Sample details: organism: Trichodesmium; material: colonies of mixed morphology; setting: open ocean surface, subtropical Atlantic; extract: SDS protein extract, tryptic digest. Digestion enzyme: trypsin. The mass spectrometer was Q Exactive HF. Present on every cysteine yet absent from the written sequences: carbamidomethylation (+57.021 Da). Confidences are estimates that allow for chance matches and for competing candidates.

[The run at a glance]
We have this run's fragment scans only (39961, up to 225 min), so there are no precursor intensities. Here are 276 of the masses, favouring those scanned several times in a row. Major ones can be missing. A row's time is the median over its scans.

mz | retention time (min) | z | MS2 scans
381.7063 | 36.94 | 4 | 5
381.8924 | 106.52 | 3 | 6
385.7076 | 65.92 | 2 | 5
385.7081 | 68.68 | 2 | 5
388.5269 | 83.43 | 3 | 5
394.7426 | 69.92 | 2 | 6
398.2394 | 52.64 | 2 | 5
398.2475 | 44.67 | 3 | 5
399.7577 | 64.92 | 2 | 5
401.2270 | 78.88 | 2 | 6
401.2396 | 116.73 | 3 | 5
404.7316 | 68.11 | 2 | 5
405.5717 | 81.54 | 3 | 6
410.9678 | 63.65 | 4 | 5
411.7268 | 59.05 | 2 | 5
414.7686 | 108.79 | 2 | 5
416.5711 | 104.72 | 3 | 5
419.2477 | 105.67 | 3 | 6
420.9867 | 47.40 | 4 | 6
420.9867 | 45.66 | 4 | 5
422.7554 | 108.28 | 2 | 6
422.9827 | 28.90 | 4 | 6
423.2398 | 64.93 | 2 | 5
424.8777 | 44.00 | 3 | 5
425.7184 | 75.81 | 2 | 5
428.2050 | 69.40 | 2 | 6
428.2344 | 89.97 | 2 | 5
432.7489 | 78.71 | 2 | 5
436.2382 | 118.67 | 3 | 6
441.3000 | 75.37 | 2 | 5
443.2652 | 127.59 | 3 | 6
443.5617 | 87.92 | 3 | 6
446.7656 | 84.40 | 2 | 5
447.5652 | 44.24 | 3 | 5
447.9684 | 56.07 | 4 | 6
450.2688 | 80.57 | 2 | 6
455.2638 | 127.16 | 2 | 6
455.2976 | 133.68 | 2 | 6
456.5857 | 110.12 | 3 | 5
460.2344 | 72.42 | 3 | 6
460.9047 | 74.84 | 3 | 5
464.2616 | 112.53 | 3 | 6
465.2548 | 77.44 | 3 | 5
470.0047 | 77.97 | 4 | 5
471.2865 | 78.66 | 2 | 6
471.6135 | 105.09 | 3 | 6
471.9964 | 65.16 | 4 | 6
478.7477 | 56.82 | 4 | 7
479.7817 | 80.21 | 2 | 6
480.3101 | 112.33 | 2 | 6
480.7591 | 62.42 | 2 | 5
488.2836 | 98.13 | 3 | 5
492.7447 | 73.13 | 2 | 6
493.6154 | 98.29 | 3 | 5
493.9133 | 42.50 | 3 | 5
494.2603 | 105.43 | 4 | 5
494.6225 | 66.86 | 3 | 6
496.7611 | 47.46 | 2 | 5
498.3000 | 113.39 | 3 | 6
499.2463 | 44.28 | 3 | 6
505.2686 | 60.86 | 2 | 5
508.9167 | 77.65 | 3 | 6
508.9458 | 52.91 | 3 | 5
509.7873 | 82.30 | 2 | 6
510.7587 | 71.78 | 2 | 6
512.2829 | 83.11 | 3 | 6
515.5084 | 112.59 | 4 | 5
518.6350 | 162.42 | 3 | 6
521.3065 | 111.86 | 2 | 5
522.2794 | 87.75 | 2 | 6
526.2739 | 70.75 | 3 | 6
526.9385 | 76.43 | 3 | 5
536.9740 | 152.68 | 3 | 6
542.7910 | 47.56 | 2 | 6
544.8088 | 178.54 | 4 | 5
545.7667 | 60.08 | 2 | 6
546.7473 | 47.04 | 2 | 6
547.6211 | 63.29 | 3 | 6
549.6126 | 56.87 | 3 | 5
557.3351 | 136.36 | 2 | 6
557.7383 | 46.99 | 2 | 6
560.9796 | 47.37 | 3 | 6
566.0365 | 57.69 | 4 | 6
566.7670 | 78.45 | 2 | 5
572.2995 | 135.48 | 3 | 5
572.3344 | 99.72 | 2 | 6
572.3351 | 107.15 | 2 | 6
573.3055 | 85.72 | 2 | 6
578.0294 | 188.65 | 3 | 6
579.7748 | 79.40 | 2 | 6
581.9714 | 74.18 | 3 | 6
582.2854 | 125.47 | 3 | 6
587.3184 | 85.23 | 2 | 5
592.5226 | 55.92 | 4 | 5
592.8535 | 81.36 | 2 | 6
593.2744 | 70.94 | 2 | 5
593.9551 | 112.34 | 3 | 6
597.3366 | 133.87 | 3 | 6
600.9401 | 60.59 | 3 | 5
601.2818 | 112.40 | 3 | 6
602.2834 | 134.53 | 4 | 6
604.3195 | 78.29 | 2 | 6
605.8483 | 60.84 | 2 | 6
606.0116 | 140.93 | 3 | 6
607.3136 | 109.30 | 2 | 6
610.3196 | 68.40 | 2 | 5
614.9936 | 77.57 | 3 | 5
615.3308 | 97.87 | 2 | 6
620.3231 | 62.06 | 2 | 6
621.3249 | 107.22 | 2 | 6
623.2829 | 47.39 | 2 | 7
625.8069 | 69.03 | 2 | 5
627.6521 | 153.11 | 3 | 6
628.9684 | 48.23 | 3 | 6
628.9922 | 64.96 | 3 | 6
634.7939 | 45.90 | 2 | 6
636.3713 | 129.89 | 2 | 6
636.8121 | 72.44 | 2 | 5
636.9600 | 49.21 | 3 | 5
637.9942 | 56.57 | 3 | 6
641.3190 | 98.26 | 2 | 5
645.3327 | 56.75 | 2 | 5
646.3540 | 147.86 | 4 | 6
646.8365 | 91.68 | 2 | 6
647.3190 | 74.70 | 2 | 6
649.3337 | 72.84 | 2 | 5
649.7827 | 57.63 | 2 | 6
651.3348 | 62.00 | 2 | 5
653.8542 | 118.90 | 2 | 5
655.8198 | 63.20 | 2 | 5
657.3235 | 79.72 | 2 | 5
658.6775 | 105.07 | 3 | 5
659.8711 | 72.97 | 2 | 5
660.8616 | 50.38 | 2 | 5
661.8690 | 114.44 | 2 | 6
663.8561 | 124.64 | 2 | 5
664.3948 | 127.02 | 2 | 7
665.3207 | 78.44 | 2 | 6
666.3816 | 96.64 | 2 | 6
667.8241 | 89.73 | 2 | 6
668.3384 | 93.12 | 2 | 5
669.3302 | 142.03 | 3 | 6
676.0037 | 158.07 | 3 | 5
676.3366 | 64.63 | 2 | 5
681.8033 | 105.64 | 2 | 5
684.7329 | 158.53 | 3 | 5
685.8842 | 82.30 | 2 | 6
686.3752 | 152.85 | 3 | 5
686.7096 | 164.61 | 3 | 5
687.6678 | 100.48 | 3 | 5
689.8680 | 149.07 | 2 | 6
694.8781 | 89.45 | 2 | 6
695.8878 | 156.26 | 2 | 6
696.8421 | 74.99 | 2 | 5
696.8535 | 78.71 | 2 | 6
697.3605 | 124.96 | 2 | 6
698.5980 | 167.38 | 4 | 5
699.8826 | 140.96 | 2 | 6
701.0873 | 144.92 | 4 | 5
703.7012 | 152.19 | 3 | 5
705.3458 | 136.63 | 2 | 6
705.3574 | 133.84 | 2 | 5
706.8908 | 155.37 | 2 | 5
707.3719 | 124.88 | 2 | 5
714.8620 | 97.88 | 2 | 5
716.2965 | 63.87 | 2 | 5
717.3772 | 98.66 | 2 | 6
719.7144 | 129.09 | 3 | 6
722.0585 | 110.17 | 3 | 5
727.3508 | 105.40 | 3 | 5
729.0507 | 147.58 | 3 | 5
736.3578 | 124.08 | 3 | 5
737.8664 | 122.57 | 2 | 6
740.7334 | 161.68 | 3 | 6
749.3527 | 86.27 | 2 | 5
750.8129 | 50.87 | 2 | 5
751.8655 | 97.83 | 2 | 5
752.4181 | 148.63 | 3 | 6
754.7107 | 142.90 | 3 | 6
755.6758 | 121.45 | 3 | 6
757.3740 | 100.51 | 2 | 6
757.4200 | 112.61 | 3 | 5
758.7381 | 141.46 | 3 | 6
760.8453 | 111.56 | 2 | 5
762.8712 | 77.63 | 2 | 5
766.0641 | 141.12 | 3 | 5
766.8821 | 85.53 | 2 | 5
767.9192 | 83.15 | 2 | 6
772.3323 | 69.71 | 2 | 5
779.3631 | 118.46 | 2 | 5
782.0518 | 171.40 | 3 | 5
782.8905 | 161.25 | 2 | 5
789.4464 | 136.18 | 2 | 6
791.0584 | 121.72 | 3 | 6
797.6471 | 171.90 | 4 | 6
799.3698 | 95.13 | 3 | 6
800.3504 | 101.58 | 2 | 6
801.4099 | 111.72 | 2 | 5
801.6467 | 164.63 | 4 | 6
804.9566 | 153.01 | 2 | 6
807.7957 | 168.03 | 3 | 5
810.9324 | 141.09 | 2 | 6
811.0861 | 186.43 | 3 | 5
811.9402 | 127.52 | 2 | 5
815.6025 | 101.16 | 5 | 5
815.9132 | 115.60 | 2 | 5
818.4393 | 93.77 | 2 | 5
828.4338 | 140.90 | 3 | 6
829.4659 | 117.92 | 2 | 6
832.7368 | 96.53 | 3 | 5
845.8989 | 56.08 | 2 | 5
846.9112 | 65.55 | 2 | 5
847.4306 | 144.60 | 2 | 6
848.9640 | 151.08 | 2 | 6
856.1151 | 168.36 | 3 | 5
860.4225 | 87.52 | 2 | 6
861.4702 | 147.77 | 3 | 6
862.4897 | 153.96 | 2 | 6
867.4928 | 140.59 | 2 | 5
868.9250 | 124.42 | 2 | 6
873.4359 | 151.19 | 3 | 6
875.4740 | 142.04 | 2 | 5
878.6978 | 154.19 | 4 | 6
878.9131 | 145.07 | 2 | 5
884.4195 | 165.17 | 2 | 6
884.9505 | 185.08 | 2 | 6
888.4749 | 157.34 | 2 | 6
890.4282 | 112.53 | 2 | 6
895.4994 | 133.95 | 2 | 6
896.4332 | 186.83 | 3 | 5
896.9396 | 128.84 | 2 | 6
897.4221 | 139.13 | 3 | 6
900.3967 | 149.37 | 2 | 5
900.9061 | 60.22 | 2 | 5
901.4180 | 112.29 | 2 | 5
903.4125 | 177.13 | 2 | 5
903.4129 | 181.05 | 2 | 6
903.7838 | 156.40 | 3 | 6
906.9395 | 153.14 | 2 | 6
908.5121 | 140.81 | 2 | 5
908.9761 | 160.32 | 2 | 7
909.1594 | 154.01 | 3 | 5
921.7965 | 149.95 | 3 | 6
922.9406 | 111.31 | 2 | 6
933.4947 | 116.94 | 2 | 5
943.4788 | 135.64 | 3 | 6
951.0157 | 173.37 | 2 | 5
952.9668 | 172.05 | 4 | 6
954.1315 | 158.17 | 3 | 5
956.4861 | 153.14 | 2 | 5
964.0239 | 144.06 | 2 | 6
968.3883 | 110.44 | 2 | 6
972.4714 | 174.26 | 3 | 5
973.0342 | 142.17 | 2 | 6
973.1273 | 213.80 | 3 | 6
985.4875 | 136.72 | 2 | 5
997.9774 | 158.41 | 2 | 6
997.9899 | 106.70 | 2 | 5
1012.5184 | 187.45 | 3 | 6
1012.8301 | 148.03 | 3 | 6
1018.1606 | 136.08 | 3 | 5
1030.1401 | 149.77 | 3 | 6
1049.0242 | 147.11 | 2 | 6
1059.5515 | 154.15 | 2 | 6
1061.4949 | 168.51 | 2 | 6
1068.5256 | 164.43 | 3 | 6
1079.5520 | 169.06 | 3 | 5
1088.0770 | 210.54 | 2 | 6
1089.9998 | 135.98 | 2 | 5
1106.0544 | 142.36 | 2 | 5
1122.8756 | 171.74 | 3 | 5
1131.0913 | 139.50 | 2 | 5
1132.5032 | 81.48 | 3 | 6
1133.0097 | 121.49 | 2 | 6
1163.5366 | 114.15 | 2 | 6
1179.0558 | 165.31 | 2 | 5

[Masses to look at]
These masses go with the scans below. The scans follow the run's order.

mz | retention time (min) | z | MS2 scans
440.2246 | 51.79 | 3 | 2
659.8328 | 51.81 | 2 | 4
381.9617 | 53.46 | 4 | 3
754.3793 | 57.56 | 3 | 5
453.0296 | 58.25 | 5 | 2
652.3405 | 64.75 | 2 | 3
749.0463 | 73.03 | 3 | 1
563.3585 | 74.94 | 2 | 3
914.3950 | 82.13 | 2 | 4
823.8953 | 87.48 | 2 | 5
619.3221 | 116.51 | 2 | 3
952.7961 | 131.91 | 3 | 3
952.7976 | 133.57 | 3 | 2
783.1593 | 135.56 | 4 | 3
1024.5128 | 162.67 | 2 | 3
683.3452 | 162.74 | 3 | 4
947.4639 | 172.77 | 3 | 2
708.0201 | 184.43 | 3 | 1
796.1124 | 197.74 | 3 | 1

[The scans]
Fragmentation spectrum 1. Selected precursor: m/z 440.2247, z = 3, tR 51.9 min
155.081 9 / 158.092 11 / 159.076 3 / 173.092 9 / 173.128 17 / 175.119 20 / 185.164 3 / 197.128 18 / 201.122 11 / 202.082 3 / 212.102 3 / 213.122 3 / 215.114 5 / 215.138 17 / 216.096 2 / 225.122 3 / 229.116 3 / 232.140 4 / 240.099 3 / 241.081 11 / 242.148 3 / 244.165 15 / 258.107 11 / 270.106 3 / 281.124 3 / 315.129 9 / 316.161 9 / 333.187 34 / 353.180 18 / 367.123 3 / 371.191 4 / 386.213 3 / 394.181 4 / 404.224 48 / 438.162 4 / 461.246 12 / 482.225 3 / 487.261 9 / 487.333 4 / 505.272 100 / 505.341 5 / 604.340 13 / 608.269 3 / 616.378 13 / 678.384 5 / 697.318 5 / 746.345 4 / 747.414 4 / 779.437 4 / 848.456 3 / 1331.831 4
Putative peptide: EIQEGSAVTATGR - 98%
Identified fragments: y5 505.27, y4 404.22, y3 333.19, y1 175.12, b3-H2O 353.18, a2 215.14, internal VT-CO 173.13, y6 604.34, y1-NH3 158.09, internal VT 201.12, internal QE 258.11, y5-H2O 487.26, y3-NH3 316.16, internal TA 173.09, internal TA-H2O 155.08, internal QEG 315.13, b7-H2O 697.32, y2-NH3 215.11, y2 232.14, b3 371.19, internal QE-H2O 240.10, b2-H2O 225.12, y4-H2O 386.21, b4-H2O 482.23, internal IQ 242.15, internal SA 159.08, internal GSA 216.10

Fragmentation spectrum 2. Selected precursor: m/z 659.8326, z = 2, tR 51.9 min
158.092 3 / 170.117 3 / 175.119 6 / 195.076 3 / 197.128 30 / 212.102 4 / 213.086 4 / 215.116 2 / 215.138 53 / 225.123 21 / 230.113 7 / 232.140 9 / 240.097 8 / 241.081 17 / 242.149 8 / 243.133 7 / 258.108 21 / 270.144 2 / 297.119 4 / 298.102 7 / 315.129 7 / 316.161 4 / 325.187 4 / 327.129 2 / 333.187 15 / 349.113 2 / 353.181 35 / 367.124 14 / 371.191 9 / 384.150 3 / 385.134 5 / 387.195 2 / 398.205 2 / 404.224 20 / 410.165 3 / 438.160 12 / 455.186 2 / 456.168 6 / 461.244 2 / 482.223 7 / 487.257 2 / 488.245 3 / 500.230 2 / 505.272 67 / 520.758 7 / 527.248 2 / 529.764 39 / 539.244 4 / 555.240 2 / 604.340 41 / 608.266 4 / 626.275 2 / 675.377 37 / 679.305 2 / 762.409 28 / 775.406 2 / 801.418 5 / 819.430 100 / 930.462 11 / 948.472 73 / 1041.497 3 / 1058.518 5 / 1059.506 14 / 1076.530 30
Same neutral mass as scan 1, in a different charge state and at about the same time. Recurring here: that scan's b3, y1, y2, y3, y4, y5 and y6.
Putative peptide: EIQEGSAVTATGR - 99%
Identified fragments: y9 819.43, y10 948.47, y5 505.27, a2 215.14, y6 604.34, y11-H2O++ 529.76, y7 675.38, b3-H2O 353.18, y11 1076.53, y8 762.41, internal QE 258.11, b2-H2O 225.12, y4 404.22, y3 333.19, y11-NH3 1059.51, y10-H2O 930.46, b3 371.19, y2 232.14, internal IQ 242.15, internal QE-H2O 240.10, internal QEG 315.13, b2 243.13, internal ATG 230.11, b4-H2O 482.22, y1 175.12, y9-H2O 801.42, y11-H2O 1058.52, internal ATG-H2O 212.10, y3-NH3 316.16, b5-H2O 539.24, internal QEG-H2O 297.12, y5-NH3 488.25, y1-NH3 158.09, y5-H2O 487.26, y2-NH3 215.12, b6-H2O 626.28, y4-NH3 387.20, b4 500.23

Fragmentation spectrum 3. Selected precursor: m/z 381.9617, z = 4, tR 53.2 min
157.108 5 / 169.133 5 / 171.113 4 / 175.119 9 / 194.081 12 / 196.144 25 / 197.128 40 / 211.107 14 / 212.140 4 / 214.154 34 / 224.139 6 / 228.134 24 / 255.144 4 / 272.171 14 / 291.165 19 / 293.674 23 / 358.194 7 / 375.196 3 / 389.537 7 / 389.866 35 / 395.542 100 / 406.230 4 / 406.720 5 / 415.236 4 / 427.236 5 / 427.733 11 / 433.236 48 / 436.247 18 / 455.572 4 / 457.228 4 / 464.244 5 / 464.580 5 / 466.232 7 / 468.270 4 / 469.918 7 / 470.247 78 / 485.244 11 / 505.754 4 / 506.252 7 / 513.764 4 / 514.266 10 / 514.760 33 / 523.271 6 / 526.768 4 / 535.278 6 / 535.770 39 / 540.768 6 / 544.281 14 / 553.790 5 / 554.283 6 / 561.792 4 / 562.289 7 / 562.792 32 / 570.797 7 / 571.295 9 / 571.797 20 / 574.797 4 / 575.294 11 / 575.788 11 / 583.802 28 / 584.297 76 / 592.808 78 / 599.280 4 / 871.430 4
Putative peptide: VQLPTDRETGRPR - 99%
Identified fragments: y10+++ 395.54, y10++ 592.81, b8++ 470.25, y10-NH3++ 584.30, y11+++ 433.24, y9-NH3++ 535.77, y10-H2O++ 583.80, b2 228.13, y5++ 293.67, y7+++ 291.17, y7++ 436.25, b2-NH3 211.11, y9++ 544.28, y2 272.17, y8-NH3++ 485.24, y7-NH3++ 427.73, y1 175.12, y6++ 358.19, b10-NH3++ 540.77, y9-H2O++ 535.28, y7-H2O++ 427.24, y1-H2O 157.11, y2-NH3 255.14, internal PTDRE 599.28, y4-NH3 468.27

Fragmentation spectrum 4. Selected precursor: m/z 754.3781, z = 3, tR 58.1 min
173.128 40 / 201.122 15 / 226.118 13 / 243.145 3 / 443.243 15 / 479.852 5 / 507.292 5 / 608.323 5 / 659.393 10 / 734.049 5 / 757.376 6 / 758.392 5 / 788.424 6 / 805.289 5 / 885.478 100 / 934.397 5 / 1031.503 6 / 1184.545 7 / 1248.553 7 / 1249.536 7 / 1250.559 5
Putative peptide: SIEM[Oxidation]GREDLSNKPENIREK - 90%
Identified fragments: y7 885.48, a2 173.13, b2 201.12, y7++ 443.24, y5 659.39, b11 1248.55, y6 788.42, b8 934.40, y8++ 507.29, internal NK 243.15

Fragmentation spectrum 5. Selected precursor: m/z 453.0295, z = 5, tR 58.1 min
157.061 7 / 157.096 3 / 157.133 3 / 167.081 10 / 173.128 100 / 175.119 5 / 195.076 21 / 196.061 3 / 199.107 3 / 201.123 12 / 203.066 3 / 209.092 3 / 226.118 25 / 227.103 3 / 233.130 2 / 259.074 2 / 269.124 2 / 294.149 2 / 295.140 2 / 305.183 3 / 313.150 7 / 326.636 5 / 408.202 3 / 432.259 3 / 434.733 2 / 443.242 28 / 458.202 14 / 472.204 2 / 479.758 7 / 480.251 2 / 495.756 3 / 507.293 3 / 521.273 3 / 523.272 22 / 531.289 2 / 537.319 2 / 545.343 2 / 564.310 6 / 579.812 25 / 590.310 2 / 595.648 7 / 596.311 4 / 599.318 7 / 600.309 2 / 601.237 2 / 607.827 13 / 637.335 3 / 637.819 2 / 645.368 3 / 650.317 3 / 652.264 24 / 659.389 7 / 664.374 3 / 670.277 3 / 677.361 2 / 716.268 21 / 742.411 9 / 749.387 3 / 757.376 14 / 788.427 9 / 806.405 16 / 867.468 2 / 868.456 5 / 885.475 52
Same neutral mass as scan 4, at another charge and at about the same time. Recurring here: that scan's b2, y5, y6, y7, y7++ and y8++.
Putative peptide: SIEM[Oxidation]GREDLSNKPENIREK - 99%
Identified fragments: a2 173.13, y7 885.48, y7++ 443.24, internal GRED 458.20, y10++ 607.83, b2 201.12, y6 788.43, y15+++ 595.65, y5 659.39, y10-NH3++ 599.32, y9++ 564.31, y7-NH3 868.46, internal PE-H2O 209.09, y8++ 507.29, y11++ 664.37, y3 432.26, internal PE-CO 199.11, internal PE 227.10, y7-NH3++ 434.73, y7-H2O 867.47, y4 545.34

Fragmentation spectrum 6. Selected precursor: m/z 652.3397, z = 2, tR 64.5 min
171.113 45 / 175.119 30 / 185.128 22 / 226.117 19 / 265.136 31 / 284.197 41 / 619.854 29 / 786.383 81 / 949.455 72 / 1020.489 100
Putative peptide: VAIAYAANNP[Oxidation]QR - 35%; alternatively other - 65%
Identified fragments: y9 1020.49, y7 786.38, y8 949.46, b2 171.11, b3 284.20, y1 175.12, internal AI 185.13

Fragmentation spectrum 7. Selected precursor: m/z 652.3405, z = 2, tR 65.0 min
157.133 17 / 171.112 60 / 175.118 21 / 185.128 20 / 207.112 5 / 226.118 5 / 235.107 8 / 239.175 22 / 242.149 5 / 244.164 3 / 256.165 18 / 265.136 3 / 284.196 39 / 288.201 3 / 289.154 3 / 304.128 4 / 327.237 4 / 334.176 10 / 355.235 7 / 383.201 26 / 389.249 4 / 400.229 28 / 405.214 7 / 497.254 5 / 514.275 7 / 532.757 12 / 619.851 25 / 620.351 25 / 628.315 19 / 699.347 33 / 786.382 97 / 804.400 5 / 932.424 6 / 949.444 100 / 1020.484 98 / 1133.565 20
Putative peptide: unknown

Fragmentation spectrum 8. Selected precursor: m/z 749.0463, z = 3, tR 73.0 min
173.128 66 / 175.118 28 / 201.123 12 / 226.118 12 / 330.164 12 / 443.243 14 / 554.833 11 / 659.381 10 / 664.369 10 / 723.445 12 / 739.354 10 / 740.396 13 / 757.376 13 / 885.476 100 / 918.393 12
Against scan 5, this peptide measures about 15.99 Da lighter. Shared peaks include scan 5's b2, y5, y7, y7++ and y11++.
Putative peptide: SIEMGREDLSNKPENIREK - 90%
Identified fragments: y7 885.48, a2 173.13, y7++ 443.24, b3 330.16, b8 918.39, b2 201.12, y11++ 664.37, y5 659.38

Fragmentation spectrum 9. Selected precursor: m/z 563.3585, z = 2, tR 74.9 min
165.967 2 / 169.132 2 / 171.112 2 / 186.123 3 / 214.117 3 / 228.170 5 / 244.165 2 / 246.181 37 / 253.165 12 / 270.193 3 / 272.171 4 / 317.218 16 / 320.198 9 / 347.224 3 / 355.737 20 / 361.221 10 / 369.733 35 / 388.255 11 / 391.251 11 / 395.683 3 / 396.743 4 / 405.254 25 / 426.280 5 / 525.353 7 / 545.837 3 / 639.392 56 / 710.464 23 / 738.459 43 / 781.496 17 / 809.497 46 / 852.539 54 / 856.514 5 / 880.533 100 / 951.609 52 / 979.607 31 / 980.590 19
Putative peptide: LRGVVNVAAVK - 99%
Identified fragments: b9 880.53, b6 639.39, a9 852.54, a10 951.61, b8 809.50, b7 738.46, y2 246.18, b7++ 369.73, b10 979.61, b8++ 405.25, a7 710.46, y3 317.22, b2-NH3 253.17, y4 388.26, b7-NH3++ 361.22, b6++ 320.20, b5 525.35, y9 856.51, y2-H2O 228.17, b4 426.28, b8-NH3++ 396.74, internal VN-CO 186.12, internal VN 214.12, b2 270.19, internal VA 171.11, y5++ 244.17

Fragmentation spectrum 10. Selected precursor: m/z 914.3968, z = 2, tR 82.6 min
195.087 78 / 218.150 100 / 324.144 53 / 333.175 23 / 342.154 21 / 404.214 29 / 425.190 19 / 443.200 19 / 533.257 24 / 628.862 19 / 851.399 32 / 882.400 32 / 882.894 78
Putative peptide: HGFTSVM[Oxidation]M[Oxidation]DGSLEADAK - 90%
Identified fragments: y2 218.15, b2 195.09, b3-H2O 324.14, prec-CH4SO++ 882.40, y4 404.21, y5 533.26, y3 333.18, b3 342.15, b4 443.20, b4-H2O 425.19

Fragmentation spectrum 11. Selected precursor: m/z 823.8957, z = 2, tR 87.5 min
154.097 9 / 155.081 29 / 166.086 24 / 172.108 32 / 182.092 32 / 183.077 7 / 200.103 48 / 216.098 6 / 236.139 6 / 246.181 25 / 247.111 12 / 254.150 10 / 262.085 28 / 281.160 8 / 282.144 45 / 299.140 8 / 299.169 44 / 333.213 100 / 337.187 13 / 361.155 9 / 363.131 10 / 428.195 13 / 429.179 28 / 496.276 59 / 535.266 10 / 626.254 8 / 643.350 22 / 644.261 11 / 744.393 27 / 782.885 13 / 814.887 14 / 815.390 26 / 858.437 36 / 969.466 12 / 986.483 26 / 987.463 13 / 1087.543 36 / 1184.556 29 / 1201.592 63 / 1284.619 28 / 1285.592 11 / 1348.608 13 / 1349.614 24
Putative peptide: QAVM[Oxidation]NTQNTFYSVK - 99%
Identified fragments: y3 333.21, y10 1201.59, y4 496.28, b2 200.10, b3-NH3 282.14, b3 299.17, y9 1087.54, y7 858.44, b2-H2O 182.09, a2 172.11, y10-NH3 1184.56, b4-NH3 429.18, y11-CH4SO 1284.62, internal M[Oxidation]N 262.09, y6 744.39, prec-NH3++ 815.39, y8 986.48, y2 246.18, y5 643.35, prec-H2O++ 814.89, y11 1348.61, b4-H2O 428.20, internal VM[Oxidation] 247.11, y8-NH3 969.47, b6-NH3 644.26, y9-H2O++ 535.27, internal M[Oxidation]NT 363.13, internal VM[Oxidation]N 361.16, b3-H2O 281.16, b2-NH3 183.08, internal NT 216.10

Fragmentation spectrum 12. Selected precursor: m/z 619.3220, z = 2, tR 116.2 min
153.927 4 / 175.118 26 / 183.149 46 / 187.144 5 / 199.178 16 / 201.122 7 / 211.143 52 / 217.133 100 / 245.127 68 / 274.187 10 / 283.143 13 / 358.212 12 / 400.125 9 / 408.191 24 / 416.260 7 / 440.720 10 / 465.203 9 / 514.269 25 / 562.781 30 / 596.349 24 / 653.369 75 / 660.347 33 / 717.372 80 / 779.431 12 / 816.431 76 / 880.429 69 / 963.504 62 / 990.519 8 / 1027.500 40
Putative peptide: LPFYGPM[Oxidation]AAVR - 95%; alternatively IPFYGPM[Oxidation]AAVR - 5%
Identified fragments (best match): internal PF-CO 217.13, y7 717.37, y8-CH4SO 816.43, y7-CH4SO 653.37, y8 880.43, internal PF 245.13, y9-CH4SO 963.50, b2 211.14, a2 183.15, y9 1027.50, y6 660.35, y10++ 562.78, y1 175.12, internal PFY 408.19, y6-CH4SO 596.35, b3 358.21, y2 274.19, y8++ 440.72, y4 416.26

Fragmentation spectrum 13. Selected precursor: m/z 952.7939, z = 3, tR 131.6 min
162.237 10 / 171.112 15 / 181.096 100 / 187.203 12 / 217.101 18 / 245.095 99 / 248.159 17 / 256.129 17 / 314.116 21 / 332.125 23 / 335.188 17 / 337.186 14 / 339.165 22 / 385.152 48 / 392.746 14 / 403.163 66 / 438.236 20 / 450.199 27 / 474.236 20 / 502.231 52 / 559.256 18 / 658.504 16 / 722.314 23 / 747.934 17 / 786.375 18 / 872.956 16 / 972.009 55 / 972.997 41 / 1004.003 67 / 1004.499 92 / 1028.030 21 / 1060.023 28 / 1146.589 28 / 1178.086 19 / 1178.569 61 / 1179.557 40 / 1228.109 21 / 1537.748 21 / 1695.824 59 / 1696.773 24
Putative peptide: M[Oxidation]PSAVGYQPTLGTEM[Oxidation]GELQERITSTK - 90%
Identified fragments: b2-CH4SO 181.10, b2 245.10, y18++ iso1 1004.50, y18++ 1004.00, b4 403.16, y15 1695.82, y18-CH4SO++ 972.01, b5 502.23, b4-H2O 385.15, b3 332.13, b7 722.31, b4-CH4SO 339.17, b3-H2O 314.12, y13 1537.75, a5 474.24, b5-CH4SO 438.24, y21++ 1178.09, b8-CH4SO 786.38, b6 559.26, a2 217.10, internal PSA 256.13, y2 248.16, y3 335.19, internal AV 171.11

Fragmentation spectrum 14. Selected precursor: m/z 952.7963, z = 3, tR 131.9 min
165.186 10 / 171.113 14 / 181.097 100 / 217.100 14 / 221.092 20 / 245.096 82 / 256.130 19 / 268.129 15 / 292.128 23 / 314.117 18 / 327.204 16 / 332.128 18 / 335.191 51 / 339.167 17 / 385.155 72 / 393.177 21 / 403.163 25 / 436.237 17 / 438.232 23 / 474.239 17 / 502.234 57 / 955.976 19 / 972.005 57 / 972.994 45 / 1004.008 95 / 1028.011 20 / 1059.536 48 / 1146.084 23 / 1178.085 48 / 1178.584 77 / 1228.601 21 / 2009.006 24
Same precursor as scan 13 and at about the same time. The peaks in common include that scan's b2, b3, b4, b5, y3, y18++ and y21++.
Putative peptide: M[Oxidation]PSAVGYQPTLGTEM[Oxidation]GELQERITSTK - 90%
Identified fragments: b2-CH4SO 181.10, y18++ 1004.01, b2 245.10, y21++ iso1 1178.58, b4-H2O 385.16, b5 502.23, y18-CH4SO++ 972.01, y3 335.19, y19-NH3++ 1059.54, y21++ 1178.09, b4 403.16, y21-CH4SO++ 1146.08, internal YQ 292.13, b5-CH4SO 438.23, internal GY 221.09, internal PSA 256.13, b3 332.13, b3-H2O 314.12, a5 474.24, y4 436.24, b4-CH4SO 339.17, b3-CH4SO 268.13, a2 217.10, internal AV 171.11

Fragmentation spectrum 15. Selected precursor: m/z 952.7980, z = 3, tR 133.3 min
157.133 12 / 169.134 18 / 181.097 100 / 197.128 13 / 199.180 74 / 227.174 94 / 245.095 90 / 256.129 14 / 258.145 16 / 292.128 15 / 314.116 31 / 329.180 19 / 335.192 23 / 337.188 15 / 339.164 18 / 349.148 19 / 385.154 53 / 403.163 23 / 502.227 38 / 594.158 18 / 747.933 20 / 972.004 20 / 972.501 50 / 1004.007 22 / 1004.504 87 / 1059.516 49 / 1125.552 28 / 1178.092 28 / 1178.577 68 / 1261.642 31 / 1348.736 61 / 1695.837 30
Putative peptide: M[Oxidation]PSAVGYQPTLGTEM[Oxidation]GELQERITSTK - 30%; alternatively MP[Oxidation]SAVGYQPTLGTEM[Oxidation]GELQERITSTK - 5%; alternatively other - 65%
Identified fragments (best match): b2-CH4SO 181.10, b2 245.10, b4-H2O 385.15, y19-NH3++ 1059.52, b5 502.23, b3-H2O 314.12, y15 1695.84, y21++ 1178.09, b4 403.16, y3 335.19, y18++ 1004.01, y18-CH4SO++ 972.00, internal GYQ 349.15, b4-CH4SO 339.16, internal SAV 258.15, internal PSA 256.13

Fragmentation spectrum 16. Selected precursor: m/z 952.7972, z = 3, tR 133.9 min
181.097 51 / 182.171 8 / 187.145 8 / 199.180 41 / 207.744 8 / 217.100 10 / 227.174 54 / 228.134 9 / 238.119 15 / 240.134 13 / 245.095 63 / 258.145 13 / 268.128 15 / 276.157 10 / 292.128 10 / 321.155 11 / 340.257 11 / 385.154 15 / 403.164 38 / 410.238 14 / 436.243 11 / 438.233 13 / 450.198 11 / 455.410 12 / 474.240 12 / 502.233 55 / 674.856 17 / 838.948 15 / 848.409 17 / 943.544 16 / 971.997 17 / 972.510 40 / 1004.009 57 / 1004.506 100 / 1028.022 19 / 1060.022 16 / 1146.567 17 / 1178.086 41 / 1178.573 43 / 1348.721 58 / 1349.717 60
Putative peptide: M[Oxidation]PSAVGYQPTLGTEM[Oxidation]GELQERITSTK - 35%; alternatively MP[Oxidation]SAVGYQPTLGTEM[Oxidation]GELQERITSTK - 5%; alternatively other - 60%
Identified fragments (best match): y18++ iso1 1004.51, b2 245.10, y18++ 1004.01, b5 502.23, b2-CH4SO 181.10, y21++ 1178.09, b4 403.16, y15++ 848.41, b3-CH4SO 268.13, b4-H2O 385.15, internal SAV 258.15, internal SAV-H2O 240.13, b5-CH4SO 438.23, a5 474.24, y4 436.24, a2 217.10, internal AVG 228.13

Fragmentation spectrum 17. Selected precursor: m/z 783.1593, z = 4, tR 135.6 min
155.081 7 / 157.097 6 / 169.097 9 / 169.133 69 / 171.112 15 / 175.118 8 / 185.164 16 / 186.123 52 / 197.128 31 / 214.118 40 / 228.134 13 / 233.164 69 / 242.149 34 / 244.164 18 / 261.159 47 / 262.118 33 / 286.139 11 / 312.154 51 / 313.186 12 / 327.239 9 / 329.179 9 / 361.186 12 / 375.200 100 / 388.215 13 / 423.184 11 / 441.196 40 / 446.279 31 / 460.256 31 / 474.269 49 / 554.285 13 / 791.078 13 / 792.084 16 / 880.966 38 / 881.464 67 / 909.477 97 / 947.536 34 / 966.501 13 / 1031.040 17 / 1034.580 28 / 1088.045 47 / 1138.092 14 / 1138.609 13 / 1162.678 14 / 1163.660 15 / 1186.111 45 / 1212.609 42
Putative peptide: IFNVVGEPVDELGPVGTEDKSPIHREAPK - 90%
Identified fragments: b3 375.20, y17++ 909.48, a2 233.16, internal PV-CO 169.13, y16++ iso1 881.46, internal NV-CO 186.12, internal PVD 312.15, b4 474.27, b2 261.16, y20++ 1088.05, y22++ 1186.11, internal NV 214.12, internal EPVD 441.20, y16++ 880.97, y8 947.54, internal FN 262.12, internal PV 197.13, internal FNVV 460.26, y9 1034.58, y2 244.16, internal LG 171.11, y10 1162.68, y22+++ 791.08, internal FNV 361.19, internal NVV 313.19, internal VGE 286.14, internal AP 169.10, internal GP 155.08, internal VG 157.10

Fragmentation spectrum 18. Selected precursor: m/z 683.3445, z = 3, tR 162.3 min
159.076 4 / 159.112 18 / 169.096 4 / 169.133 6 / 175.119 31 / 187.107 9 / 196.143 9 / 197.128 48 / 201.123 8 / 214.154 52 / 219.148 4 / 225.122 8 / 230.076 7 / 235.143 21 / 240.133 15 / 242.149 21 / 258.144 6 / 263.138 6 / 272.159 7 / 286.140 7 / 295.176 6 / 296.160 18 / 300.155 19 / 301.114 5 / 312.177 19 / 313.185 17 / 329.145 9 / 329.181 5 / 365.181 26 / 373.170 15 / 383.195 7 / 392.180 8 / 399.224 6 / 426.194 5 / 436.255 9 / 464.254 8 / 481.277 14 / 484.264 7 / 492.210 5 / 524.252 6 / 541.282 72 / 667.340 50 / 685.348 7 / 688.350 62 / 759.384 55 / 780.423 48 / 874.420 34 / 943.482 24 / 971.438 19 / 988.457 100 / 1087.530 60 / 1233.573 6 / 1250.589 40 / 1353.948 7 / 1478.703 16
Putative peptide: QLASVADLYVNDAFGTAHR - 99%
Identified fragments: y9 988.46, y5 541.28, y6 688.35, y10 1087.53, y7 759.38, a2 214.15, b7-H2O 667.34, b8-H2O 780.42, y11 1250.59, y8 874.42, y1 175.12, b9-H2O 943.48, b2 242.15, internal YV-CO 235.14, y9-NH3 971.44, y2 312.18, internal ADL 300.16, b3-NH3 296.16, internal SV-CO 159.11, b3 313.19, y13 1478.70, internal ASV-H2O 240.13, internal SVAD 373.17, b5-H2O 481.28, internal SV 187.11, internal VND 329.15, b2-NH3 225.12, internal DLY 392.18, b4-NH3 383.20, internal VAD 286.14, internal ND 230.08, y4 484.26, internal LAS 272.16, b7 685.35, y11-NH3 1233.57, y5-NH3 524.25, internal VADL 399.22, internal ASV 258.14, internal YV 263.14, b3-H2O 295.18, internal NDA 301.11, internal YVND 492.21, internal ASVA 329.18, internal SV-H2O 169.10, internal AS 159.08

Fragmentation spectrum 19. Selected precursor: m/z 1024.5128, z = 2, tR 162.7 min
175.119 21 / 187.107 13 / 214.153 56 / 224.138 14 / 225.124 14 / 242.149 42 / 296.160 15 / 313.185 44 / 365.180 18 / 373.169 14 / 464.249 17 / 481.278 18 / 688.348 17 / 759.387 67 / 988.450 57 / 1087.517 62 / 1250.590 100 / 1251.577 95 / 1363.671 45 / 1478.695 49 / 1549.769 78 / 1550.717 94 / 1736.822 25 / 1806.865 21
The same neutral mass as scan 18, in a different charge state and at about the same time. The peaks in common include that scan's b3, y1, y6, y7, y9, y10, y11 and y13.
Putative peptide: QLASVADLYVNDAFGTAHR - 99%
Identified fragments: y11 1250.59, y7 759.39, y10 1087.52, y9 988.45, a2 214.15, y13 1478.70, y12 1363.67, b3 313.19, b2 242.15, b17 1736.82, y17 1806.87, y1 175.12, b5-H2O 481.28, y6 688.35, b3-NH3 296.16, b2-H2O 224.14, b2-NH3 225.12, internal SVAD 373.17, internal SV 187.11

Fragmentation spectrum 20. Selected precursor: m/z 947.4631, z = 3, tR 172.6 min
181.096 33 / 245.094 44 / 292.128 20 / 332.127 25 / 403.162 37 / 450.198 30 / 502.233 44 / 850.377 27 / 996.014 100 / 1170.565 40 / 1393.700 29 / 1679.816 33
Relative to scan 13, this peptide measures about 15.99 Da lighter. Shared peaks include scan 13's b2, b3, b4 and b5. Shifted by that mass, divided by the ion's charge: scan 13's y15 to 1679.82, y18++ to 996.01.
Putative peptide: M[Oxidation]PSAVGYQPTLGTEMGELQERITSTK - 60%; alternatively other - 40%
Identified fragments: y18++ 996.01, b5 502.23, b2 245.09, b4 403.16, y15 1679.82, b2-CH4SO 181.10, b8 850.38, b3 332.13, internal YQ 292.13

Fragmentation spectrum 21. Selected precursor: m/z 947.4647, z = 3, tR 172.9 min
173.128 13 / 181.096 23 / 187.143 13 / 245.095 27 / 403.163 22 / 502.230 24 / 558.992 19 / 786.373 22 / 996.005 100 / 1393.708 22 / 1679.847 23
Against scan 13, the neutral mass is about 15.99 Da lighter. Recurring here: that scan's b2, b4 and b5. Shifted by that mass, divided by the ion's charge: scan 13's y18++ to 996.01.
Putative peptide: M[Oxidation]PSAVGYQPTLGTEMGELQERITSTK - 60%; alternatively other - 40%
Identified fragments: y18++ 996.01, b2 245.10, b5 502.23, b2-CH4SO 181.10, b4 403.16, b8-CH4SO 786.37

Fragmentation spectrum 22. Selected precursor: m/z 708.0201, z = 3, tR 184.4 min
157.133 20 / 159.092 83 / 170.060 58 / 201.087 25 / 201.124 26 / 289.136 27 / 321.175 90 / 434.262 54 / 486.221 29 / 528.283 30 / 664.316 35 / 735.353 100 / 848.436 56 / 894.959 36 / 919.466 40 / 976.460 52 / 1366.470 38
Putative peptide: WFDERLEVQALADDISSK - 90%
Identified fragments: y7 735.35, y3 321.18, immonium W 159.09, y8 848.44, y4 434.26, b7 976.46, y9 919.47, y16++ 894.96, y6 664.32, internal IS 201.12

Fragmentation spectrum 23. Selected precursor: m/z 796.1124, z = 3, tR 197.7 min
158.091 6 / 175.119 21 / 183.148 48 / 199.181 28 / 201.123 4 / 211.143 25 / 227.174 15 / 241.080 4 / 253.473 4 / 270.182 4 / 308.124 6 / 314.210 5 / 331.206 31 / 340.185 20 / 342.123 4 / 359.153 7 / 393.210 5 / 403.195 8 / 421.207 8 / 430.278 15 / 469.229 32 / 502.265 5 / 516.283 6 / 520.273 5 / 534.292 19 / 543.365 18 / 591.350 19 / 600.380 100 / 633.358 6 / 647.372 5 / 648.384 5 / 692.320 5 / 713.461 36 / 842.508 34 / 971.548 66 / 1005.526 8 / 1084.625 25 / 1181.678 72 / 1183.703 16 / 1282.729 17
Putative peptide: LISYGIVSGDVTPIEEIGLVGVR - 99%
Identified fragments: y6 600.38, y11 1181.68, y9 971.55, internal PI-CO 183.15, y7 713.46, y8 842.51, internal PIEE 469.23, y3 331.21, a2 199.18, internal PI 211.14, y10 1084.63, y1 175.12, internal PIE 340.19, b5 534.29, y11++ 591.35, y5 543.37, y12 1282.73, y4 430.28, b2 227.17, b10 1005.53, internal ISYG 421.21, internal VSGD 359.15, b5-H2O 516.28, y1-NH3 158.09, internal SYG 308.12, y12-NH3++ 633.36, b6 647.37, b3 314.21, internal IS 201.12, internal GIV 270.18

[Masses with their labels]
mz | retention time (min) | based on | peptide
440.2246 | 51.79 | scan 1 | EIQEGSAVTATGR
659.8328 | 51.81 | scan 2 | EIQEGSAVTATGR
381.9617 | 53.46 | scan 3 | VQLPTDRETGRPR
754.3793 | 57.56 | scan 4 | SIEM[Oxidation]GREDLSNKPENIREK
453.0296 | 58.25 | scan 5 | SIEM[Oxidation]GREDLSNKPENIREK
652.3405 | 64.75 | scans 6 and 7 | VAIAYAANNP[Oxidation]QR (only a guess)
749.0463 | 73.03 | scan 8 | SIEMGREDLSNKPENIREK
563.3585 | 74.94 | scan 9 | LRGVVNVAAVK
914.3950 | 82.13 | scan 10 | HGFTSVM[Oxidation]M[Oxidation]DGSLEADAK
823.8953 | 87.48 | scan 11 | QAVM[Oxidation]NTQNTFYSVK
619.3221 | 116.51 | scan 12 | LPFYGPM[Oxidation]AAVR
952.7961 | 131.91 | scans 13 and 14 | M[Oxidation]PSAVGYQPTLGTEM[Oxidation]GELQERITSTK
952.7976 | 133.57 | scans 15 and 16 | M[Oxidation]PSAVGYQPTLGTEM[Oxidation]GELQERITSTK (only a guess)
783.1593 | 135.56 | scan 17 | IFNVVGEPVDELGPVGTEDKSPIHREAPK
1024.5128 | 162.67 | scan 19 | QLASVADLYVNDAFGTAHR
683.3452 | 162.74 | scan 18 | QLASVADLYVNDAFGTAHR
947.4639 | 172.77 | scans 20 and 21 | M[Oxidation]PSAVGYQPTLGTEMGELQERITSTK (uncertain)
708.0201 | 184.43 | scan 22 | WFDERLEVQALADDISSK
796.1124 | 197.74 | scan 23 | LISYGIVSGDVTPIEEIGLVGVR